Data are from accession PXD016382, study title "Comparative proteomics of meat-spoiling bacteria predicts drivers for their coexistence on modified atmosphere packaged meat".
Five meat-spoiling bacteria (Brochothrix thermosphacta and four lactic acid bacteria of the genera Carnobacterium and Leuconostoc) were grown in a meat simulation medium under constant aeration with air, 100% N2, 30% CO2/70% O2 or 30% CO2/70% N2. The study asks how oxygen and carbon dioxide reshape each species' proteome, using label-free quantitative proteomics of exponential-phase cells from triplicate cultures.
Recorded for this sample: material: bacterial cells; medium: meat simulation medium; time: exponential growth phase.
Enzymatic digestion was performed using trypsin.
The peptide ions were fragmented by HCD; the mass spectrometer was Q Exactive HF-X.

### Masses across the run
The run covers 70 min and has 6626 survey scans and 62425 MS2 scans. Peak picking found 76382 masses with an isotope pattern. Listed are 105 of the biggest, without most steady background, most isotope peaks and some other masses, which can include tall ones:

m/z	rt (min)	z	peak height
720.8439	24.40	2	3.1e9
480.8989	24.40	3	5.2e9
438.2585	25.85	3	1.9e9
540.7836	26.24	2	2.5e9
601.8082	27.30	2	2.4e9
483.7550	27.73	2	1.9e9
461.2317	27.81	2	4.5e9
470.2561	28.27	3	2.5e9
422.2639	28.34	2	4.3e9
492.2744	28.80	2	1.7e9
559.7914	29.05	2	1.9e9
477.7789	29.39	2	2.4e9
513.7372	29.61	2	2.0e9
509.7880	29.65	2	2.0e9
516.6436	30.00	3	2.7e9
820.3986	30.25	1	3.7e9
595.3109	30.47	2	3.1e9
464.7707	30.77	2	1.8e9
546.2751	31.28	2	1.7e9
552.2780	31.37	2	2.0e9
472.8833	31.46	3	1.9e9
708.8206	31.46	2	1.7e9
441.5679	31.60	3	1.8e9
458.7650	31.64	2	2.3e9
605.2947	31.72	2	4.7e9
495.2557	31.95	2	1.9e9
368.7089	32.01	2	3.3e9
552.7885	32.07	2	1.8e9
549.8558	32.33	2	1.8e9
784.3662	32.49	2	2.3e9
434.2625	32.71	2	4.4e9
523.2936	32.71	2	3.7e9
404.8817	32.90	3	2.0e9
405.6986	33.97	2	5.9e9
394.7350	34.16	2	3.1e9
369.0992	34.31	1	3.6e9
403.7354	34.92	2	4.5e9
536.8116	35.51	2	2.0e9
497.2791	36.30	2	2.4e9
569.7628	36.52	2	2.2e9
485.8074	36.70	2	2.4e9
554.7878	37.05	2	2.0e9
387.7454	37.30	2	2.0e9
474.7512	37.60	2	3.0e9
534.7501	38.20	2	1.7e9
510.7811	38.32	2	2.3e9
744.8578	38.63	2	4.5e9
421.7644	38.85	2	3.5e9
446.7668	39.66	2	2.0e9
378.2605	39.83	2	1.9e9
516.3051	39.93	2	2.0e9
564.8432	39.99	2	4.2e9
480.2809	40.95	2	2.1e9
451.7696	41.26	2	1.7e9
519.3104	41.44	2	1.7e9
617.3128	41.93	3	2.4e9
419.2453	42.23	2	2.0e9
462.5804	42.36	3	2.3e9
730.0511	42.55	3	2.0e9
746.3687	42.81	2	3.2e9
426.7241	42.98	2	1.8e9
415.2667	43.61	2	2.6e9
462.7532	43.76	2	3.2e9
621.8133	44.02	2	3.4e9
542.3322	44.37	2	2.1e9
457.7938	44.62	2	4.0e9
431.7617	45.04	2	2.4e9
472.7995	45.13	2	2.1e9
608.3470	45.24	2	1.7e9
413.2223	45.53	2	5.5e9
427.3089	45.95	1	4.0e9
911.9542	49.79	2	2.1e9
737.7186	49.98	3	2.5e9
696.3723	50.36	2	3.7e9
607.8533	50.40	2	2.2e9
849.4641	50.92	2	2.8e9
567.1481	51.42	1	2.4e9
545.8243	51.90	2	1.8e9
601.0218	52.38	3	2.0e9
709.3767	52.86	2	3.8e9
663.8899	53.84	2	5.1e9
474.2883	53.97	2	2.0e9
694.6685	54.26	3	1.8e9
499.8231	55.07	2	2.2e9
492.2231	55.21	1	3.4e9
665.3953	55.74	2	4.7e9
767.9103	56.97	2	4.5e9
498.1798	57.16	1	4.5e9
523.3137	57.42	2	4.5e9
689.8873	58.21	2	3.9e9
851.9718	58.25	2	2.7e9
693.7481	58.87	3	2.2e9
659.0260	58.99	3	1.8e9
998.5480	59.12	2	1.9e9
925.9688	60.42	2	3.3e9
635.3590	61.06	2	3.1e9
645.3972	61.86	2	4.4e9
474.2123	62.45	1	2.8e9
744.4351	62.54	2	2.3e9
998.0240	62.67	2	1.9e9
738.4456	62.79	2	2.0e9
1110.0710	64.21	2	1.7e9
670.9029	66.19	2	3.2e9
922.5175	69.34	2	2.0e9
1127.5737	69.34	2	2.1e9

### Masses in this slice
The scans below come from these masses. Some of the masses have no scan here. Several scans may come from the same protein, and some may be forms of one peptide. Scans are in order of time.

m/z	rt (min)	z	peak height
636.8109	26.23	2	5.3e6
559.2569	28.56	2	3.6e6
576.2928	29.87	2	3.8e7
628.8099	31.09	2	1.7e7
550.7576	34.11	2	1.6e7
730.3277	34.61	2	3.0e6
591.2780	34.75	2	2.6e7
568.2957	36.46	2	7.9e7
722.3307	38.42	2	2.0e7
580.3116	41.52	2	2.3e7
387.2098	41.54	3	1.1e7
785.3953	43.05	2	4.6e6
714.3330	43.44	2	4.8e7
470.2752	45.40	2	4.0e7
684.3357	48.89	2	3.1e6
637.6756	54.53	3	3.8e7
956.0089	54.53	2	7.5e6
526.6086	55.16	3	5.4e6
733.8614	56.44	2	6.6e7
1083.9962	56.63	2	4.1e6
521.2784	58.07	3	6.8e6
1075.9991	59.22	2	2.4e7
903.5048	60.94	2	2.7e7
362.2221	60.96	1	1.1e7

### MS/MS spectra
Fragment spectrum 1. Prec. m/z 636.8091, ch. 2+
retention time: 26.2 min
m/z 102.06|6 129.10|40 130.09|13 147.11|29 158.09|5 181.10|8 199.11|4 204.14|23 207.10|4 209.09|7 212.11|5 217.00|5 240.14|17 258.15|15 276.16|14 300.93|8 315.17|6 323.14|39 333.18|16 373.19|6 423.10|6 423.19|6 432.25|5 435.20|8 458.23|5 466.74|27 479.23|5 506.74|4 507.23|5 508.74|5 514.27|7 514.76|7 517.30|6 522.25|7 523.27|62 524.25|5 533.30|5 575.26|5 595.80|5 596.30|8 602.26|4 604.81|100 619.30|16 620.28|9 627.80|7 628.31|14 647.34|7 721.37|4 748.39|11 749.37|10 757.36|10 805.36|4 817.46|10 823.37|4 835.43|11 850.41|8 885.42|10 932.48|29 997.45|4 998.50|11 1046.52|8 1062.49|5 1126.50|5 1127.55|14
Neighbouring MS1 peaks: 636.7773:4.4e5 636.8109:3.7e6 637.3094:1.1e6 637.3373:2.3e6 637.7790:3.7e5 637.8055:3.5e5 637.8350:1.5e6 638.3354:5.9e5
Peak assignments:
precursor-CH4SO²⁺: 604.81
y(1)-H2O: 129.10
y(1): 147.11
y(2)-H2O: 258.15
y(2): 276.16
y(1)-NH3: 130.09
b(7): 749.37
b(8): 850.41
b(3): 435.20
precursor-H2O²⁺: 627.80
y(3): 423.19
imm. E: 102.06
y(4): 524.25
b(10): 1126.50
b(9): 997.45
a(7): 721.37
Plausible peptides:
1) RYDGSGITM[Oxidation]EK, 0.99

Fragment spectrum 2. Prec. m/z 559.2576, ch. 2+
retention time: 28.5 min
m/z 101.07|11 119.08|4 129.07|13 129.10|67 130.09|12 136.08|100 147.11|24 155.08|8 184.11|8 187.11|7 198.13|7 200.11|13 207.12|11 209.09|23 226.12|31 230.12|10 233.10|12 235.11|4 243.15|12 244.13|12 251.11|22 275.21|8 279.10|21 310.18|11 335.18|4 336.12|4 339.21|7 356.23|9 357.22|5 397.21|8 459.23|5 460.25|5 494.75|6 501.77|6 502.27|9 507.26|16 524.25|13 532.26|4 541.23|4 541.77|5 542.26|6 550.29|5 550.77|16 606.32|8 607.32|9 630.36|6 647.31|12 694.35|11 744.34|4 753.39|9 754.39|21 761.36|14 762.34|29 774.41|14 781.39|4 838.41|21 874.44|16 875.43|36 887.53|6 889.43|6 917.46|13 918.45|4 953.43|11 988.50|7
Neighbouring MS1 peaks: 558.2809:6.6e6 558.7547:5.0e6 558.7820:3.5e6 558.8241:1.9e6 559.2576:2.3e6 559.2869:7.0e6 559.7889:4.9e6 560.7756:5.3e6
Peak assignments:
imm. Y: 136.08
y(1)-H2O: 129.10
y(1): 147.11
a(2): 251.11
y(8): 838.41
b(2): 279.10
y(8)-CH4SO: 774.41
y(4): 524.25
y(1)-NH3: 130.09
y(6): 694.35
y(9): 953.43
y(6)-CH4SO: 630.36
y(9)-CH4SO: 889.43
y(4)-CH4SO: 460.25
y(7): 781.39
b(3): 336.12
Plausible peptides:
1) YDGSGITM[Oxidation]EK as its M+1 isotope, 0.99

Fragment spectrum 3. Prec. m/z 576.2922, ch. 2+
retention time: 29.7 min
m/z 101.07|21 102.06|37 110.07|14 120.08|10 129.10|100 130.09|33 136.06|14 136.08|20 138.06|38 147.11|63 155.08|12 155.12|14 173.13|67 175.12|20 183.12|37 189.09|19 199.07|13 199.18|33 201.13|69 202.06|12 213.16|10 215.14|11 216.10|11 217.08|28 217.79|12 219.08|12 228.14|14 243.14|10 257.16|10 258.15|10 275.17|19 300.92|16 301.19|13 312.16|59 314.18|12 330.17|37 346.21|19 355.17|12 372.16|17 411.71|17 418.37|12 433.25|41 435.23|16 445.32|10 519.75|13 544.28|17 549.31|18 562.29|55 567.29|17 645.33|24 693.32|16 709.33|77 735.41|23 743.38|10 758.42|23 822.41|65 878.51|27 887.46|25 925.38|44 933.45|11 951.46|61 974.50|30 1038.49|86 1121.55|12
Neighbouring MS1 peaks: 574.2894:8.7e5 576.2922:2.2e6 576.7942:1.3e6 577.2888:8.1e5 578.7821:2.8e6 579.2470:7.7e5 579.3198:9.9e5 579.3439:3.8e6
Peak assignments:
y(1)-H2O: 129.10
y(9): 1038.49
y(6): 709.33
b(2): 201.13
a(2): 173.13
y(7): 822.41
y(1): 147.11
y(8): 951.46
b(3)-H2O: 312.16
y(5): 562.29
y(4): 433.25
imm. E: 102.06
b(2)-H2O: 183.12
b(3): 330.17
y(1)-NH3: 130.09
y(9)-CH4SO: 974.50
int. SE: 217.08
y(8)-CH4SO: 887.46
y(6)-CH4SO: 645.33
y(7)-CH4SO: 758.42
imm. Q: 101.07
y(3): 346.21
int. SE-CO: 189.09
y(2): 275.17
precursor-H2O²⁺: 567.29
y(5)-H2O: 544.28
y(7)²⁺: 411.71
int. SE-H2O: 199.07
y(9)²⁺: 519.75
y(6)²⁺: 355.17
y(8)-H2O: 933.45
int. EL-CO: 215.14
y(2)-NH3: 258.15
int. EL: 243.14
y(2)-H2O: 257.16
Plausible peptides:
1) LSELM[Oxidation]ESAQK, 0.99

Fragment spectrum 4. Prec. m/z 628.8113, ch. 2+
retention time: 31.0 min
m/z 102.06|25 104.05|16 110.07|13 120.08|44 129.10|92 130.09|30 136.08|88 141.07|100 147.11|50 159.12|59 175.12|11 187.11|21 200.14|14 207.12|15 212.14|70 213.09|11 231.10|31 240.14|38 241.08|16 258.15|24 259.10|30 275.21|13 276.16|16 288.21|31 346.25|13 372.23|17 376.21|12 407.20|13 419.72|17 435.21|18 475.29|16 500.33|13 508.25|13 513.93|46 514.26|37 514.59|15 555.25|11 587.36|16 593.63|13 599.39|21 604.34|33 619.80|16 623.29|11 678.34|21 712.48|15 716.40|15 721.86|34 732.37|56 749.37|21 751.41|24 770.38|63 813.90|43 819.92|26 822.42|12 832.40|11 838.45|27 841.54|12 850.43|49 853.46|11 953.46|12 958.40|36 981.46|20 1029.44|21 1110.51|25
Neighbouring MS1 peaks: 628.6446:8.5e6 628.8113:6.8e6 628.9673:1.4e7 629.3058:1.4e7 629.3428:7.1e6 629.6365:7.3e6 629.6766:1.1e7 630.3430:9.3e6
Against scan 1, this peptide measures about 16.00 Da lighter. The peaks in common include that scan's b(3), b(7), y(1) and y(2). Moved by the same mass: scan 1's b(9) to 981.46, b(10) to 1110.51, y(3) to 407.20, y(4) to 508.25.
Peak assignments:
y(1)-H2O: 129.10
imm. Y: 136.08
y(1): 147.11
y(1)-NH3: 130.09
b(10): 1110.51
imm. E: 102.06
y(2)-H2O: 258.15
b(7): 749.37
b(9): 981.46
b(3): 435.21
imm. M: 104.05
y(2): 276.16
precursor-H2O²⁺: 619.80
y(4): 508.25
y(3): 407.20
a(9): 953.46
y(8): 822.42
b(8)-H2O: 832.40
Plausible peptides:
1) RYDGSGITMEK, 0.99

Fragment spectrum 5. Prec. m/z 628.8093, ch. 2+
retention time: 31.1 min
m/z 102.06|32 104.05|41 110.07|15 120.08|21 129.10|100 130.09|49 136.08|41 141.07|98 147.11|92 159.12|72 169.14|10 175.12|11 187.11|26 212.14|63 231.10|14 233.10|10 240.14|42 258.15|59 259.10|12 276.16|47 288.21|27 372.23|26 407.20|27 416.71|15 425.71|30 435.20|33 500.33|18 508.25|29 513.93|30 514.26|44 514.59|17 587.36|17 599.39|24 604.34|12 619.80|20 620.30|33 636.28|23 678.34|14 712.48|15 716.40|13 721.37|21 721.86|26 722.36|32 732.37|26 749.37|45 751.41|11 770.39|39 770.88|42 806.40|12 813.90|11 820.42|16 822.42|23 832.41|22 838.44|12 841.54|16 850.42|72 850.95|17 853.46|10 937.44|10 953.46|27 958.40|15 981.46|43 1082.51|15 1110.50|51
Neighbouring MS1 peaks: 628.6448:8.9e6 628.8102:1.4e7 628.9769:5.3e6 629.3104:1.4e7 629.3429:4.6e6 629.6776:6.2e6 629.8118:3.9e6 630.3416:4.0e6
Same precursor as scan 4 and at about the same time. The peaks in common include that scan's b(7), b(9), b(10), y(1), y(2), y(3), y(4) and y(8).
Peak assignments:
y(1)-H2O: 129.10
y(1): 147.11
b(8): 850.42
y(2)-H2O: 258.15
b(10): 1110.50
y(1)-NH3: 130.09
y(2): 276.16
b(7): 749.37
b(9): 981.46
imm. Y: 136.08
imm. M: 104.05
b(3): 435.20
precursor-NH3²⁺: 620.30
imm. E: 102.06
b(8)²⁺: 425.71
y(4): 508.25
y(3): 407.20
a(9): 953.46
y(8): 822.42
b(6): 636.28
b(8)-H2O: 832.41
a(7): 721.37
precursor-H2O²⁺: 619.80
a(10): 1082.51
b(8)-H2O²⁺: 416.71
y(9): 937.44
Plausible peptides:
1) RYDGSGITMEK, 0.99

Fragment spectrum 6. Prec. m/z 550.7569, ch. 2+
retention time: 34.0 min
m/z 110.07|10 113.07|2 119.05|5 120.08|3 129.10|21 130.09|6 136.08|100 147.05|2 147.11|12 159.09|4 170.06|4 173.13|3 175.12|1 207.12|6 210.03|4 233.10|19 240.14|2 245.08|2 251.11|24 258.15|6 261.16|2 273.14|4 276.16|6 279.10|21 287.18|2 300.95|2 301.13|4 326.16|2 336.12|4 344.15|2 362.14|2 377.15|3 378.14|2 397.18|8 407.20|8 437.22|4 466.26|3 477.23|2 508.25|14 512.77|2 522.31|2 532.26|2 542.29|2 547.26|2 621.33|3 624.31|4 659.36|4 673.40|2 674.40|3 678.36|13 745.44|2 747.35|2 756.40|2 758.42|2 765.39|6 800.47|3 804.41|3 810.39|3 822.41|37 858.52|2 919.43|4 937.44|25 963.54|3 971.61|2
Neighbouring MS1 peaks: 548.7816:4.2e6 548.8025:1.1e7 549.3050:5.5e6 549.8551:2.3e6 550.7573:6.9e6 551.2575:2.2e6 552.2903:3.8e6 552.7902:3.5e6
Compared with scan 5, this peptide measures about 156.10 Da lighter. Shared peaks include that scan's y(1), y(2), y(3), y(4), y(8) and y(9). Shifted by that mass: scan 5's b(3) to 279.10 (b(2) here).
Peak assignments:
imm. Y: 136.08
y(8): 822.41
y(9): 937.44
a(2): 251.11
b(2): 279.10
y(1)-H2O: 129.10
y(4): 508.25
y(6): 678.36
y(1): 147.11
y(3): 407.20
y(1)-NH3: 130.09
y(2): 276.16
y(7): 765.39
y(2)-H2O: 258.15
y(9)-H2O: 919.43
b(3): 336.12
y(5): 621.33
int. TME: 362.14
Plausible peptides:
1) YDGSGITMEK, 0.99

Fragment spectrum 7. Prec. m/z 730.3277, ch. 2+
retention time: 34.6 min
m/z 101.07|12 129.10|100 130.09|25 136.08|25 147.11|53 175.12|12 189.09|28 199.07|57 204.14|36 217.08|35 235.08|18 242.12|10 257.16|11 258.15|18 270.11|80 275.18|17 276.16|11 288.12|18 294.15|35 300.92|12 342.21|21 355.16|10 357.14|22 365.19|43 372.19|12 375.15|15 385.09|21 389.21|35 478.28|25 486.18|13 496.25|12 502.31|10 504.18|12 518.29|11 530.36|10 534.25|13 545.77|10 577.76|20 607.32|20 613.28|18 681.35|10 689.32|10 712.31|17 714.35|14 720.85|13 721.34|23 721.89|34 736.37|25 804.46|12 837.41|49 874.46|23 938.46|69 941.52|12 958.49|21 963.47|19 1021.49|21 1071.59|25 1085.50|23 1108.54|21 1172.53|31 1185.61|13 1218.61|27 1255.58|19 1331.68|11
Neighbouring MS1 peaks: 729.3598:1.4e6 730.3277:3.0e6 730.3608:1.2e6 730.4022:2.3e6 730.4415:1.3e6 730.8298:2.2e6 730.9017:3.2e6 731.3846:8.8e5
Peak assignments:
y(1)-H2O: 129.10
b(3)-H2O: 270.11
y(8): 938.46
b(2)-H2O: 199.07
y(1): 147.11
y(7): 837.41
y(3): 365.19
b(2): 217.08
y(2): 294.15
y(10): 1172.53
a(2): 189.09
y(4): 478.28
y(1)-NH3: 130.09
y(6): 736.37
y(8)-CH4SO: 874.46
y(9): 1085.50
b(4)-H2O: 357.14
y(10)-CH4SO: 1108.54
y(9)-CH4SO: 1021.49
y(5): 607.32
y(10)-H2O²⁺: 577.76
int. SM[Oxidation]: 235.08
y(11)-H2O²⁺: 613.28
b(3): 288.12
b(4): 375.15
y(9)-H2O²⁺: 534.25
b(5)-H2O: 504.18
Plausible peptides:
1) DTASM[Oxidation]TTEELAM[Oxidation]K, 0.99
Probably co-isolated: KLGDENTSLINQK/2 at m/z 730.40, with y(2) 275.18, y(4) 502.31, b(9) 958.49, b(10) 1071.59, y(11) 1218.61

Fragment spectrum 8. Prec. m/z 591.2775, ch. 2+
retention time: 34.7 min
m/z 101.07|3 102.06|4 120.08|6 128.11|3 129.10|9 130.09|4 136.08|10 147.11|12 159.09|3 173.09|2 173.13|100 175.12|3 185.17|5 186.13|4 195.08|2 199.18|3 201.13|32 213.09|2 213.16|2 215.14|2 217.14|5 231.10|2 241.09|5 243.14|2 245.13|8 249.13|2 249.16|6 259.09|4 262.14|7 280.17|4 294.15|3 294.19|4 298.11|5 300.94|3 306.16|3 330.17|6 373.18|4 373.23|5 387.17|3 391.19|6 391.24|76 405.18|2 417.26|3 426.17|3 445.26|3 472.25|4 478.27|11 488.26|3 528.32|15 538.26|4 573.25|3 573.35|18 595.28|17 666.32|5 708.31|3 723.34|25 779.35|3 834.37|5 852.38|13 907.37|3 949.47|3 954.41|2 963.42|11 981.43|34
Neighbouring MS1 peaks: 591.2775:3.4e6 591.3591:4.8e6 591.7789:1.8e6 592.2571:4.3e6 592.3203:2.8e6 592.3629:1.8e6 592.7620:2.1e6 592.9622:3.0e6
Peak assignments:
a(2): 173.13
y(9): 981.43
b(2): 201.13
y(7): 723.34
y(5): 595.28
y(8): 852.38
y(1): 147.11
y(9)-H2O: 963.42
y(1)-H2O: 129.10
y(2): 262.14
imm. F: 120.08
y(3): 391.19
b(3): 330.17
y(6): 666.32
int. EE-H2O: 241.09
y(8)-H2O: 834.37
y(4): 538.26
imm. E: 102.06
y(3)-H2O: 373.18
int. EE: 259.09
y(1)-NH3: 130.09
int. IE-CO: 215.14
int. AGFE: 405.18
int. IE: 243.14
int. EE-CO: 231.10
Plausible peptides:
1) SIEEGAGFEDK, 0.99

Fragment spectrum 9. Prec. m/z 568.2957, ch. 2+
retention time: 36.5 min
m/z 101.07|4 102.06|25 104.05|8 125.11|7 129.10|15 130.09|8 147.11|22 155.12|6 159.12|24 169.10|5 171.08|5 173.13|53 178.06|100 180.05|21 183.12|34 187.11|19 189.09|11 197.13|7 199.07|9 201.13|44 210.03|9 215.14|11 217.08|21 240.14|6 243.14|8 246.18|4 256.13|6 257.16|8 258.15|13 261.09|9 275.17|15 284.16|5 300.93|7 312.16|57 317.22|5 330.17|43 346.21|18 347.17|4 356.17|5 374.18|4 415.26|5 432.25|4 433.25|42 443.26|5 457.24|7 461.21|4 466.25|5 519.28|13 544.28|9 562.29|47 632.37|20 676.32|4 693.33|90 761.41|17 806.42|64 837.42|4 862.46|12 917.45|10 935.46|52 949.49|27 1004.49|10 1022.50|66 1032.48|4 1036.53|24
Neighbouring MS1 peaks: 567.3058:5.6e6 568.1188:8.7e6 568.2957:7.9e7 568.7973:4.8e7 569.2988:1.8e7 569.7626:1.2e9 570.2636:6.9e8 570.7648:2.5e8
Against scan 3, this peptide measures about 15.99 Da lighter. The peaks in common include that scan's b(2), b(3), y(1), y(2), y(3), y(4) and y(5). Moved by the same mass, divided by the ion's charge: that scan's y(6) to 693.33, y(6)²⁺ to 347.17, y(7) to 806.42, y(8) to 935.46, y(9) to 1022.50.
Peak assignments:
y(6): 693.33
y(9): 1022.50
y(7): 806.42
b(3)-H2O: 312.16
a(2): 173.13
y(8): 935.46
y(5): 562.29
b(2): 201.13
b(3): 330.17
y(4): 433.25
b(2)-H2O: 183.12
imm. E: 102.06
y(1): 147.11
int. SE: 217.08
y(3): 346.21
y(2): 275.17
y(1)-H2O: 129.10
y(2)-NH3: 258.15
int. EL-CO: 215.14
int. SE-CO: 189.09
y(9)-H2O: 1004.49
y(8)-H2O: 917.45
int. ME: 261.09
int. SE-H2O: 199.07
y(5)-H2O: 544.28
imm. M: 104.05
int. EL: 243.14
y(2)-H2O: 257.16
y(1)-NH3: 130.09
b(4): 443.26
int. ELM-H2O: 356.17
a(4): 415.26
imm. Q: 101.07
int. SELM: 461.21
y(6)²⁺: 347.17
int. ELM: 374.18
Plausible peptides:
1) LSELMESAQK, 0.99
Probably co-isolated: VSSTELSDAVK/2 at m/z 568.30, with b(2) 187.11, y(2) 246.18, y(3) 317.22, y(4) 432.25, y(5) 519.28, y(6) 632.37, y(7) 761.41, y(8) 862.46, y(9) 949.49, y(10) 1036.53

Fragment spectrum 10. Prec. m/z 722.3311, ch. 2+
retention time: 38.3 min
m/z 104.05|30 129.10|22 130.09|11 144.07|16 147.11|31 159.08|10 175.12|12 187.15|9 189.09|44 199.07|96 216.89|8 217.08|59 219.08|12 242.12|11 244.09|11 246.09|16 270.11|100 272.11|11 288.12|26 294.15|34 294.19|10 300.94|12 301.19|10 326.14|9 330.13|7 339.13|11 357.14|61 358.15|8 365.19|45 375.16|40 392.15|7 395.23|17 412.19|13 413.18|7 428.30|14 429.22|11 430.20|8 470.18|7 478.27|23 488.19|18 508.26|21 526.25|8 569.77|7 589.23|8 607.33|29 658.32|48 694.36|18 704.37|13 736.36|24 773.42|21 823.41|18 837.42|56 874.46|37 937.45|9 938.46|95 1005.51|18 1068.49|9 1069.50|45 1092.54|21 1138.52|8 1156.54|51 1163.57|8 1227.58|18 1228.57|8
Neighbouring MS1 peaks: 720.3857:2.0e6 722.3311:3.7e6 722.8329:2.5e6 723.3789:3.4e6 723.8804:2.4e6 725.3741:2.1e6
Against scan 7, the neutral mass is about 15.99 Da lighter. Shared peaks include scan 7's b(4), y(1), y(2), y(3), y(4), y(6), y(7) and y(8). Moved by the same mass: that scan's y(9) to 1069.50, y(10) to 1156.54.
Peak assignments:
b(3)-H2O: 270.11
b(2)-H2O: 199.07
y(8): 938.46
b(4)-H2O: 357.14
b(2): 217.08
y(7): 837.42
y(10): 1156.54
y(9): 1069.50
y(3): 365.19
a(2): 189.09
b(4): 375.16
y(8)-CH4SO: 874.46
y(2): 294.15
y(1): 147.11
imm. M: 104.05
b(3): 288.12
y(6): 736.36
y(4): 478.27
y(1)-H2O: 129.10
y(10)-CH4SO: 1092.54
y(7)-CH4SO: 773.42
y(9)-CH4SO: 1005.51
b(5)-H2O: 488.19
y(11): 1227.58
int. SM: 219.08
y(1)-NH3: 130.09
y(3)-CH4SO: 301.19
int. AS: 159.08
y(10)-H2O: 1138.52
y(9)-H2O²⁺: 526.25
b(6)-H2O: 589.23
y(11)-CH4SO: 1163.57
y(10)-H2O²⁺: 569.77
Plausible peptides:
1) DTASMTTEELAM[Oxidation]K, 0.99

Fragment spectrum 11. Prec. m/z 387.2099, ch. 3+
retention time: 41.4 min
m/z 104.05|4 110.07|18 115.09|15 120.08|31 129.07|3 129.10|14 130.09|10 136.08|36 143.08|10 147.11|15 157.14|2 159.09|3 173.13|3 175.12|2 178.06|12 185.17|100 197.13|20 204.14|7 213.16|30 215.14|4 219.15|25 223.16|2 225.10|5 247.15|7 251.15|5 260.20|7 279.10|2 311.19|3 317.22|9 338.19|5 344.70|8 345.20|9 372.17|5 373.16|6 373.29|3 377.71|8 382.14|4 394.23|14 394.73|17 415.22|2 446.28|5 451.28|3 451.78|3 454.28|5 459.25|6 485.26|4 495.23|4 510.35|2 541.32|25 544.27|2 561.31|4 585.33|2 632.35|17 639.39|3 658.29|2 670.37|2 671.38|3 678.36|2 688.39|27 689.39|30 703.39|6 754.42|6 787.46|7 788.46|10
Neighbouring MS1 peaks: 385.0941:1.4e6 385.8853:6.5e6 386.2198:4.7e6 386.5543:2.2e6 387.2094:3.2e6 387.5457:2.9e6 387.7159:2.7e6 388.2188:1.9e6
Peak assignments:
imm. Y: 136.08
imm. H: 110.07
y(1): 147.11
y(1)-H2O: 129.10
y(1)-NH3: 130.09
y(6)²⁺: 377.71
y(2): 260.20
y(6): 754.42
y(7)²⁺: 459.25
a(2): 215.14
y(5)-H2O²⁺: 311.19
y(5): 639.39
y(3): 373.29
y(4): 510.35
Plausible peptides:
1) ELYDEHLLK, 0.99
Probably co-isolated: AAADWLK/2 at m/z 387.72, with b(2) 143.08, y(3) 446.28, y(4) 561.31, y(5) 632.35, y(6) 703.39

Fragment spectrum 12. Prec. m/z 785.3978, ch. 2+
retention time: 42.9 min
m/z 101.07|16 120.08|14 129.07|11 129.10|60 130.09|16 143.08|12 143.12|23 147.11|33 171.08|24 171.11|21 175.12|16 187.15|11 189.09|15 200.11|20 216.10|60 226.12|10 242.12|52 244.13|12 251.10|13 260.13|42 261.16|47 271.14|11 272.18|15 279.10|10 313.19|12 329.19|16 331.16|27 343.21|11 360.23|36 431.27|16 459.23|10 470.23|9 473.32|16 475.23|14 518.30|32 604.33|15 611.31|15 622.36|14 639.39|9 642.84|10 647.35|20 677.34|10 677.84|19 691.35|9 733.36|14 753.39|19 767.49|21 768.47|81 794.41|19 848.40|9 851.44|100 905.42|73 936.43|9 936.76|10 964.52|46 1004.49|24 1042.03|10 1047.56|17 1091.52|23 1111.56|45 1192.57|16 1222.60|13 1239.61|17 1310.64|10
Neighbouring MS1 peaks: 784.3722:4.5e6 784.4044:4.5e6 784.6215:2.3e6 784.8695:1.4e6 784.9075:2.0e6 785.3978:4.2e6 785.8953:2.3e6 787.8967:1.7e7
Peak assignments:
y(8): 851.44
b(9)-H2O: 905.42
y(1)-H2O: 129.10
b(3)-H2O: 242.12
y(2): 261.16
y(9): 964.52
y(10): 1111.56
b(3): 260.13
y(3): 360.23
y(1): 147.11
y(5): 518.30
b(4): 331.16
b(2)-H2O: 171.08
int. LG-CO: 143.12
int. LG: 171.11
y(6): 647.35
int. AQ: 200.11
y(7): 794.41
precursor-CH4SO²⁺: 753.39
y(11): 1239.61
y(10)-CH4SO: 1047.56
y(1)-NH3: 130.09
imm. Q: 101.07
y(4): 431.27
y(11)-H2O²⁺: 611.31
b(2): 189.09
y(14)-NH3²⁺: 733.36
imm. F: 120.08
y(11)-NH3: 1222.60
y(2)-NH3: 244.13
int. AA: 143.08
int. AAQ: 271.14
b(5): 459.23
y(13)²⁺: 691.35
Plausible peptides:
1) STAAQM[Oxidation]LGFESAVNK, 0.90

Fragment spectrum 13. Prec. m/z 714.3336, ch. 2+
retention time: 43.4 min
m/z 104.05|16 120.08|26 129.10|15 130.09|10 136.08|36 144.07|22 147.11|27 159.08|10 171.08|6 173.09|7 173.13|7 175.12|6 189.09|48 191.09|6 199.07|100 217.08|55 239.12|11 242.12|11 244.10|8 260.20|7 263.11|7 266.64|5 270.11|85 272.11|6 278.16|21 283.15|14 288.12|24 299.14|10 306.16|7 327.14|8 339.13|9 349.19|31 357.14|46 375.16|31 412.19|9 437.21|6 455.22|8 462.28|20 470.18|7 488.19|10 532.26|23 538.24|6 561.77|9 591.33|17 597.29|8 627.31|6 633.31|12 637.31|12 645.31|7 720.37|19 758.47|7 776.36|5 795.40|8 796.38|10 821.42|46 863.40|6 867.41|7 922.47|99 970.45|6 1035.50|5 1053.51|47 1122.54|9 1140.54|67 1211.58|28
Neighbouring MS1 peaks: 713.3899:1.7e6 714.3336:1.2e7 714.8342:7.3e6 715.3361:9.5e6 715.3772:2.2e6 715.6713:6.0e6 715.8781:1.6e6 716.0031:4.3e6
Against scan 10, this peptide measures about 15.99 Da lighter. Shared peaks include scan 10's b(2), b(3), b(4) and y(1). Moved by the same mass: that scan's y(2) to 278.16, y(3) to 349.19, y(4) to 462.28, y(6) to 720.37, y(7) to 821.42.
Peak assignments:
b(2)-H2O: 199.07
y(8): 922.47
b(3)-H2O: 270.11
y(10): 1140.54
b(2): 217.08
a(2): 189.09
y(9): 1053.51
y(7): 821.42
b(4)-H2O: 357.14
y(3): 349.19
b(4): 375.16
y(11): 1211.58
y(1): 147.11
b(3): 288.12
y(2): 278.16
y(4): 462.28
y(6): 720.37
y(5): 591.33
imm. M: 104.05
y(1)-H2O: 129.10
y(1)-NH3: 130.09
int. AS: 159.08
b(5)-H2O: 488.19
y(10)-H2O: 1122.54
y(10)-H2O²⁺: 561.77
y(11)-H2O²⁺: 597.29
int. TA: 173.09
y(9)-H2O: 1035.50
Plausible peptides:
1) DTASMTTEELAMK, 0.99

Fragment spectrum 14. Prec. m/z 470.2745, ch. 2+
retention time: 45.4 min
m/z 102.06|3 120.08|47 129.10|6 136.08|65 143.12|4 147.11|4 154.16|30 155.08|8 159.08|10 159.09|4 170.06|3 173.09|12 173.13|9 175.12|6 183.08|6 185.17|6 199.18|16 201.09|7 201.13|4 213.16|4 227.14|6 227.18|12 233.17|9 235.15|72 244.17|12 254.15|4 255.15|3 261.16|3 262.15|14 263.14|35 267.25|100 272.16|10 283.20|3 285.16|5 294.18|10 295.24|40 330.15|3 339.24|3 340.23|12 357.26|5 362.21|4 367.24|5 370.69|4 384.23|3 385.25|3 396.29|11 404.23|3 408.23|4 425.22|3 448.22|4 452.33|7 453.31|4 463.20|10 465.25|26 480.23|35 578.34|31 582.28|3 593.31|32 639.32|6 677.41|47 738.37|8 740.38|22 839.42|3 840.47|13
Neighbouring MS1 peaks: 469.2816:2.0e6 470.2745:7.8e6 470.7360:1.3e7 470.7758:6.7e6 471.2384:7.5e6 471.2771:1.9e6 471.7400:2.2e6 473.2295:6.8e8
Peak assignments:
a(2): 235.15
imm. Y: 136.08
y(6): 677.41
imm. F: 120.08
b(2): 263.14
y(5): 578.34
y(4): 465.25
y(7): 840.47
y(2): 294.18
y(1)-H2O: 129.10
int. IGN: 285.16
y(4)-NH3: 448.22
y(1): 147.11
b(3): 362.21
y(3): 408.23
int. VIGN: 384.23
Plausible peptides:
1) VYVIGNFK, 0.99

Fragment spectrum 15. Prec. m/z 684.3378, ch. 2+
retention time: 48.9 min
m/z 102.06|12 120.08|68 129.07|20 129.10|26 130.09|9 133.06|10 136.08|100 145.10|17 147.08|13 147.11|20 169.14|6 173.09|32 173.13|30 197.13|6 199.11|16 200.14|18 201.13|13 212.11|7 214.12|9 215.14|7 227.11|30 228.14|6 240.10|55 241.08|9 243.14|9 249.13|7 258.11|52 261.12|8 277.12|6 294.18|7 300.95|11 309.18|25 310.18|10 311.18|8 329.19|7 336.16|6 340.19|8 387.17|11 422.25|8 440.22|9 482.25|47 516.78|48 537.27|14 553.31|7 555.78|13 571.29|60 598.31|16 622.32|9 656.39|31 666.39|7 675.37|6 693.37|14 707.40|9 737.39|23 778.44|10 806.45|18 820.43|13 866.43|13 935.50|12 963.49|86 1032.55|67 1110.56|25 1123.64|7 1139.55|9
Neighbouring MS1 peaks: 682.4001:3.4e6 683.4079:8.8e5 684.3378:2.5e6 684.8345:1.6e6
Peak assignments:
y(8): 963.49
imm. F: 120.08
b(2)-H2O: 240.10
b(2): 258.11
y(8)²⁺: 482.25
y(1)-H2O: 129.10
y(9): 1110.56
y(6): 737.39
y(1): 147.11
y(4): 537.27
y(9)²⁺: 555.78
y(7): 866.43
a(1): 102.06
b(3)-H2O: 387.17
y(1)-NH3: 130.09
b(2)-NH3: 241.08
y(3): 422.25
y(2): 294.18
Plausible peptides:
1) EQFPESIDQFK, 0.99

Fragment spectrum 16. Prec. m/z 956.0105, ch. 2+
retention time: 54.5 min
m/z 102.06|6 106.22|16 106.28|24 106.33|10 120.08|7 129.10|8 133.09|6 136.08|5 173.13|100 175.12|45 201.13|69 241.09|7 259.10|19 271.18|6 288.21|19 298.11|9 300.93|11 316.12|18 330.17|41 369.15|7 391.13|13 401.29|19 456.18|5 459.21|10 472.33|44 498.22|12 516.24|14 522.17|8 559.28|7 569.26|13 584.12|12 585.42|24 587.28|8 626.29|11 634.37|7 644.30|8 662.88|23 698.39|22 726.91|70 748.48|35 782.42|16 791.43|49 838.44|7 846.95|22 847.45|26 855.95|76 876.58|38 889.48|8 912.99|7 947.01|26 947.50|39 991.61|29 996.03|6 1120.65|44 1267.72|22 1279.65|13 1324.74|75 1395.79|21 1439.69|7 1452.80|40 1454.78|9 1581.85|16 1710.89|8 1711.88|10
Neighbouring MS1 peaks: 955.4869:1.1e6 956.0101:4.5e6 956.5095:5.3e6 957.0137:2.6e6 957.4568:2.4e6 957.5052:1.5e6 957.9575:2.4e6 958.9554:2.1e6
Against scan 8, this peptide measures about 729.47 Da heavier. Shared peaks include that scan's b(2) and b(3). Shifted by that mass: that scan's y(1) to 876.58 (y(7) here), y(2) to 991.61 (y(8) here), y(3) to 1120.65 (y(9) here), y(4) to 1267.72 (y(10) here), y(5) to 1324.74 (y(11) here).
Peak assignments:
a(2): 173.13
y(15)²⁺: 855.95
y(11): 1324.74
y(13)²⁺: 726.91
b(2): 201.13
y(14)²⁺: 791.43
y(1): 175.12
y(4): 472.33
y(9): 1120.65
b(3): 330.17
y(13): 1452.80
precursor-NH3²⁺: 947.50
y(7): 876.58
y(6): 748.48
y(8): 991.61
y(15)-H2O²⁺ isotope: 847.45
precursor-H2O²⁺: 947.01
y(5): 585.42
y(11)²⁺: 662.88
y(15)-H2O²⁺: 846.95
y(10): 1267.72
y(12)²⁺: 698.39
y(12): 1395.79
y(2): 288.21
y(3): 401.29
int. EE: 259.10
int. EEG: 316.12
y(14): 1581.85
y(14)-H2O²⁺: 782.42
b(5): 516.24
b(6)-H2O: 569.26
b(5)-H2O: 498.22
b(7)-H2O: 626.29
b(4): 459.21
y(15) isotope: 1711.88
int. EEG-H2O: 298.11
b(7): 644.30
b(6): 587.28
y(15): 1710.89
int. EE-H2O: 241.09
b(13): 1439.69
a(6): 559.28
y(10)²⁺: 634.37
imm. F: 120.08
imm. E: 102.06
y(2)-NH3: 271.18
imm. Y: 136.08
Plausible peptides:
1) SIEEGAGFEDKYIALLR, 0.99

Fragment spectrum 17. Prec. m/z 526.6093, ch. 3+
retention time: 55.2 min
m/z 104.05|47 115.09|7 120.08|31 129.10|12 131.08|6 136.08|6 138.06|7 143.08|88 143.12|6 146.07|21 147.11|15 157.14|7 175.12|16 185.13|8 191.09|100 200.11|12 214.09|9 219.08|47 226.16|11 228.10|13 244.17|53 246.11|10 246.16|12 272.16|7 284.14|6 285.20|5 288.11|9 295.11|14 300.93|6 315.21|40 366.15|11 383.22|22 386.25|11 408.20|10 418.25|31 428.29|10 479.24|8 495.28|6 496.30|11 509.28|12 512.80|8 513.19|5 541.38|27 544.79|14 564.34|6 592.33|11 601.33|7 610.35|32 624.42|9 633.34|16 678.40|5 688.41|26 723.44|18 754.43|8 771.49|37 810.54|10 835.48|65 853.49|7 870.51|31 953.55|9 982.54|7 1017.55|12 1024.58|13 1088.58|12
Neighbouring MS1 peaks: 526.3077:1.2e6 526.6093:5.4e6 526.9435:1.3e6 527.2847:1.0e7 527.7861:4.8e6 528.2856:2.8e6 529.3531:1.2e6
Peak assignments:
a(2): 191.09
b(2): 219.08
imm. M: 104.05
y(5): 610.35
imm. F: 120.08
y(7): 870.51
y(3): 383.22
y(6): 723.44
y(1): 175.12
y(9)²⁺: 544.79
y(9)-CH4SO: 1024.58
int. SSA-H2O: 228.10
y(2): 246.16
y(8): 1017.55
y(8)²⁺: 509.28
y(9): 1088.58
int. AM[Oxidation]F: 366.15
y(4): 496.30
int. SSA: 246.11
int. M[Oxidation]FL: 408.20
y(8)-CH4SO: 953.55
b(3)-H2O: 288.11
y(9)-CH4SO²⁺: 512.80
int. LAM[Oxidation]F: 479.24
int. SAL: 272.16
y(10)²⁺: 601.33
Plausible peptides:
1) MSSALAM[Oxidation]FLNIHAR, 0.99

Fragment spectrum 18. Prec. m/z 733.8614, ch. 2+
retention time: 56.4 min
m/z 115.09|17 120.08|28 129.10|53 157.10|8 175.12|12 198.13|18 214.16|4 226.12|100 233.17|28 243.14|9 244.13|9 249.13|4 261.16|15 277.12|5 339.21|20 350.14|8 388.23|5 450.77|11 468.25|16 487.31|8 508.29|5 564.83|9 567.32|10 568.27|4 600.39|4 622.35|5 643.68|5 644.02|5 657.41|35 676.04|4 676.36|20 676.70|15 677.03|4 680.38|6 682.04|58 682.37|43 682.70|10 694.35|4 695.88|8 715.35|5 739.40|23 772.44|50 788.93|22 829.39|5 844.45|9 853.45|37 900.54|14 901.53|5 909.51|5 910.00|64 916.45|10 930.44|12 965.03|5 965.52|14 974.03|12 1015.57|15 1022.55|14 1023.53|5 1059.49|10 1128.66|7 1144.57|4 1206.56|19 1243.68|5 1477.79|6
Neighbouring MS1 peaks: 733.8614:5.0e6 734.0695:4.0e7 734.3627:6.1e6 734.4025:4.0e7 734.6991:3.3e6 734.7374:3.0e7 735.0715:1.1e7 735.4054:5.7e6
Peak assignments:
imm. F: 120.08
a(2): 233.17
y(9): 1206.56
b(2): 261.16
y(1): 175.12
y(7): 930.44
y(8): 1059.49
y(6): 829.39
y(5): 715.35
Plausible peptides:
1) FLFETNFYTER, 0.90
Probably co-isolated: GVPQIEVSFDIDKNGIVNVR/3 at m/z 733.74, with b(2) 157.10, y(3) 388.23, y(4) 487.31, y(5) 600.39, y(6) 657.41

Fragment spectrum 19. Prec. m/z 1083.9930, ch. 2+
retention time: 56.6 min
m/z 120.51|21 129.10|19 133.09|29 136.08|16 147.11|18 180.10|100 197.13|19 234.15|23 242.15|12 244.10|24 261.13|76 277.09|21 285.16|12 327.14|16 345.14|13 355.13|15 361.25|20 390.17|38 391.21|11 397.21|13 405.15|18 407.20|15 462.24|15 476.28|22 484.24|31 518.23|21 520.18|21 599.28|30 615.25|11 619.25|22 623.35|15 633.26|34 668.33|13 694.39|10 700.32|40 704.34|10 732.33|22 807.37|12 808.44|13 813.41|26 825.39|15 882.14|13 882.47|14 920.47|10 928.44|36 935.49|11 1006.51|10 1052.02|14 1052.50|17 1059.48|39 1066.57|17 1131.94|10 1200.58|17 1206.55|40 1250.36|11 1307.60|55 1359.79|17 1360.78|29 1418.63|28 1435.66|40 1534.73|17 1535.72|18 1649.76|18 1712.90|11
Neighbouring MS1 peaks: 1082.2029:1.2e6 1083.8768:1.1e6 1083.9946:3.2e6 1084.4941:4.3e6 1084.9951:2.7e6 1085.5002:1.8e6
Peak assignments:
b(2): 261.13
y(11): 1307.60
y(10): 1206.55
y(12): 1435.66
y(6): 700.32
y(9): 1059.48
b(3): 390.17
y(8): 928.44
b(5): 633.26
y(4): 484.24
y(5): 599.28
y(12)-NH3: 1418.63
y(7): 813.41
y(2): 234.15
b(6): 732.33
int. M[Oxidation]E: 277.09
b(4): 518.23
int. M[Oxidation]EQD: 520.18
b(2)-CH4SO: 197.13
y(1)-H2O: 129.10
int. M[Oxidation]EQ: 405.15
y(13) isotope: 1535.72
y(1): 147.11
y(14): 1649.76
y(13): 1534.73
imm. Y: 136.08
y(14)²⁺: 825.39
y(3): 397.21
b(6)-CH4SO: 668.33
b(5)-H2O: 615.25
a(6): 704.34
Plausible peptides:
1) IM[Oxidation]EQDVQTFMDLTDSYSK, 0.99

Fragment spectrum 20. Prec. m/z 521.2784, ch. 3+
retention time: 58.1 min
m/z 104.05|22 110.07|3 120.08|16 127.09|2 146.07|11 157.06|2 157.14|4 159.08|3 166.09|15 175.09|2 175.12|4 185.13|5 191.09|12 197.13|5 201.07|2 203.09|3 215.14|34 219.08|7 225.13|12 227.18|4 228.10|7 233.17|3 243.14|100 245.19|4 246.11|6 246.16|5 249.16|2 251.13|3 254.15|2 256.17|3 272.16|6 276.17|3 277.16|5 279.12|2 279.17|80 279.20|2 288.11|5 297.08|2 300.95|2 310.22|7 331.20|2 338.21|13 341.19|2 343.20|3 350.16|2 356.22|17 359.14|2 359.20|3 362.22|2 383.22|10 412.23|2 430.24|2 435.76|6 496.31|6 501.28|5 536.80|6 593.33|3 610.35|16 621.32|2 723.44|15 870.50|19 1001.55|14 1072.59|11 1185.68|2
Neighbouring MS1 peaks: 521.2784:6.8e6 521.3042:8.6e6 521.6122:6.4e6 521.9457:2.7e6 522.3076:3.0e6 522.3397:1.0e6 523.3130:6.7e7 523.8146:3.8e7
Against scan 17, the neutral mass is about 15.99 Da lighter. Shared peaks include scan 17's b(2), y(1), y(2), y(3), y(4), y(5), y(6) and y(7). Moved by the same mass, divided by the ion's charge: scan 17's y(8) to 1001.55, y(8)²⁺ to 501.28, y(9) to 1072.59, y(9)²⁺ to 536.80.
Peak assignments:
imm. M: 104.05
y(7): 870.50
imm. F: 120.08
y(5): 610.35
y(6): 723.44
y(8): 1001.55
a(2): 191.09
y(9): 1072.59
y(3): 383.22
int. SSA-H2O: 228.10
b(2): 219.08
int. SSA: 246.11
int. SAL: 272.16
y(9)²⁺: 536.80
y(7)²⁺: 435.76
y(4): 496.31
y(2): 246.16
y(8)²⁺: 501.28
b(3)-H2O: 288.11
y(1): 175.12
int. SALA: 343.20
int. ALA: 256.17
int. SSAL: 359.20
imm. H: 110.07
int. SAL-H2O: 254.15
b(2)-H2O: 201.07
int. AMF: 350.16
b(4)-H2O: 359.14
y(6)²⁺: 362.22
y(10): 1185.68
Plausible peptides:
1) MSSALAMFLNIHAR, 0.99

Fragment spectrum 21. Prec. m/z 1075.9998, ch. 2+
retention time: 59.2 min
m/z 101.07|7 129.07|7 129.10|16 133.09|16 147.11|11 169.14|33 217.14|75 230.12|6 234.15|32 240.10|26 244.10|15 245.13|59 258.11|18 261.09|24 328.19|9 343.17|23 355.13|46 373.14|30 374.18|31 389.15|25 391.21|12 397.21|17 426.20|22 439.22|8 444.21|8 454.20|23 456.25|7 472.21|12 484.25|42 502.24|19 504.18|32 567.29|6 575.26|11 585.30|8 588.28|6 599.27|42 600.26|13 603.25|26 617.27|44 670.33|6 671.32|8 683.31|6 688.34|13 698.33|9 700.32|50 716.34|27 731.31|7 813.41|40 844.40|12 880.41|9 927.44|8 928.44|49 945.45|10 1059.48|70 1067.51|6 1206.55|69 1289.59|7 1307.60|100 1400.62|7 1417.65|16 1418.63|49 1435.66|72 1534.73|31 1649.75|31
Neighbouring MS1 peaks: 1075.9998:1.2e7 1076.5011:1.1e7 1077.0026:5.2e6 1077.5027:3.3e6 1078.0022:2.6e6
Compared with scan 19, this peptide measures about 15.99 Da lighter. Shared peaks include scan 19's y(7), y(8), y(9), y(10), y(11), y(12), y(13) and y(14). Shifted by that mass: that scan's b(3) to 374.18, b(4) to 502.24, b(5) to 617.27, b(6) to 716.34.
Peak assignments:
y(11): 1307.60
a(2): 217.14
y(12): 1435.66
y(9): 1059.48
y(10): 1206.55
b(2): 245.13
y(6): 700.32
y(8): 928.44
y(12)-NH3: 1418.63
int. EQD-H2O: 355.13
b(5): 617.27
y(5): 599.27
y(4): 484.25
y(7): 813.41
y(2): 234.15
int. MEQD: 504.18
b(3): 374.18
y(13): 1534.73
y(14): 1649.75
int. EQD: 373.14
b(6): 716.34
int. EQ-H2O: 240.10
int. MEQ: 389.15
int. ME: 261.09
int. QDV: 343.17
b(4): 502.24
int. EQ: 258.11
y(3): 397.21
y(12)-H2O: 1417.65
y(1)-H2O: 129.10
int. QD: 244.10
a(6): 688.34
int. EQDV: 472.21
b(7): 844.40
y(1): 147.11
b(8): 945.45
b(6)-H2O: 698.33
y(15)-H2O²⁺: 880.41
int. DVQT: 444.21
b(8)-H2O: 927.44
imm. Q: 101.07
y(11)-H2O: 1289.59
int. QT: 230.12
Plausible peptides:
1) IMEQDVQTFMDLTDSYSK, 0.99

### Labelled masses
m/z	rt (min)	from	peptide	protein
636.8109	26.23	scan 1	RYDGSGITM[Oxidation]EK	ParA family protein (A0AAW9K8Z1)
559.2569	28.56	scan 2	YDGSGITM[Oxidation]EK as its M+1 isotope	ParA family protein (A0AAW9K8Z1)
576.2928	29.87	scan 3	LSELM[Oxidation]ESAQK	M3 family oligoendopeptidase (A0AAW9JS55)
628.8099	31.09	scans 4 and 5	RYDGSGITMEK	ParA family protein (A0AAW9K8Z1)
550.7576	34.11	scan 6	YDGSGITMEK	ParA family protein (A0AAW9K8Z1)
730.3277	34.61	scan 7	DTASM[Oxidation]TTEELAM[Oxidation]K	M3 family oligoendopeptidase (A0AAW9JS55)
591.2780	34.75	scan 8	SIEEGAGFEDK	M3 family oligoendopeptidase (A0AAW9JS55)
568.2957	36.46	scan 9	LSELMESAQK	M3 family oligoendopeptidase (A0AAW9JS55)
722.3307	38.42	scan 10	DTASMTTEELAM[Oxidation]K	M3 family oligoendopeptidase (A0AAW9JS55)
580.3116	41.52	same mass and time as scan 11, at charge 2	ELYDEHLLK	ParA family protein (A0AAW9K8Z1)
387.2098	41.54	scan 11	ELYDEHLLK	ParA family protein (A0AAW9K8Z1)
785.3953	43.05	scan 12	STAAQM[Oxidation]LGFESAVNK	ParA family protein (A0AAW9K8Z1)
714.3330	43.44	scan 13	DTASMTTEELAMK	M3 family oligoendopeptidase (A0AAW9JS55)
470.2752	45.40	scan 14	VYVIGNFK	ParA family protein (A0AAW9K8Z1)
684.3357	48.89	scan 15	EQFPESIDQFK	ParA family protein (A0AAW9K8Z1)
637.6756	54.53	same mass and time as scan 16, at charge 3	SIEEGAGFEDKYIALLR	M3 family oligoendopeptidase (A0AAW9JS55)
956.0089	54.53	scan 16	SIEEGAGFEDKYIALLR	M3 family oligoendopeptidase (A0AAW9JS55)
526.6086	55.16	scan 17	MSSALAM[Oxidation]FLNIHAR	M3 family oligoendopeptidase (A0AAW9JS55)
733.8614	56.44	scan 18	FLFETNFYTER	M3 family oligoendopeptidase (A0AAW9JS55)
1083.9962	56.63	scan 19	IM[Oxidation]EQDVQTFMDLTDSYSK	M3 family oligoendopeptidase (A0AAW9JS55)
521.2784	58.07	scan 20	MSSALAMFLNIHAR	M3 family oligoendopeptidase (A0AAW9JS55)
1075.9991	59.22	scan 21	IMEQDVQTFMDLTDSYSK	M3 family oligoendopeptidase (A0AAW9JS55)
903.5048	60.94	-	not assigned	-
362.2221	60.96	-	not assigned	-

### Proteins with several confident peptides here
- Scans 1, 2, 4, 5, 6, 11, 12, 14 and 15: 6 peptides of ParA family protein (RAK27_18570, A0AAW9K8Z1). These scans cover residues 6-13, 19-33, 116-126, 222-230 and 241-251 of its 285 residues.
- Scans 3, 7, 8, 9, 10, 13, 16, 17, 18, 19, 20 and 21: 7 peptides of M3 family oligoendopeptidase (RAK27_06750, A0AAW9JS55). These scans cover residues 449-473, 483-492, 539-568 and 586-603 of its 603 residues.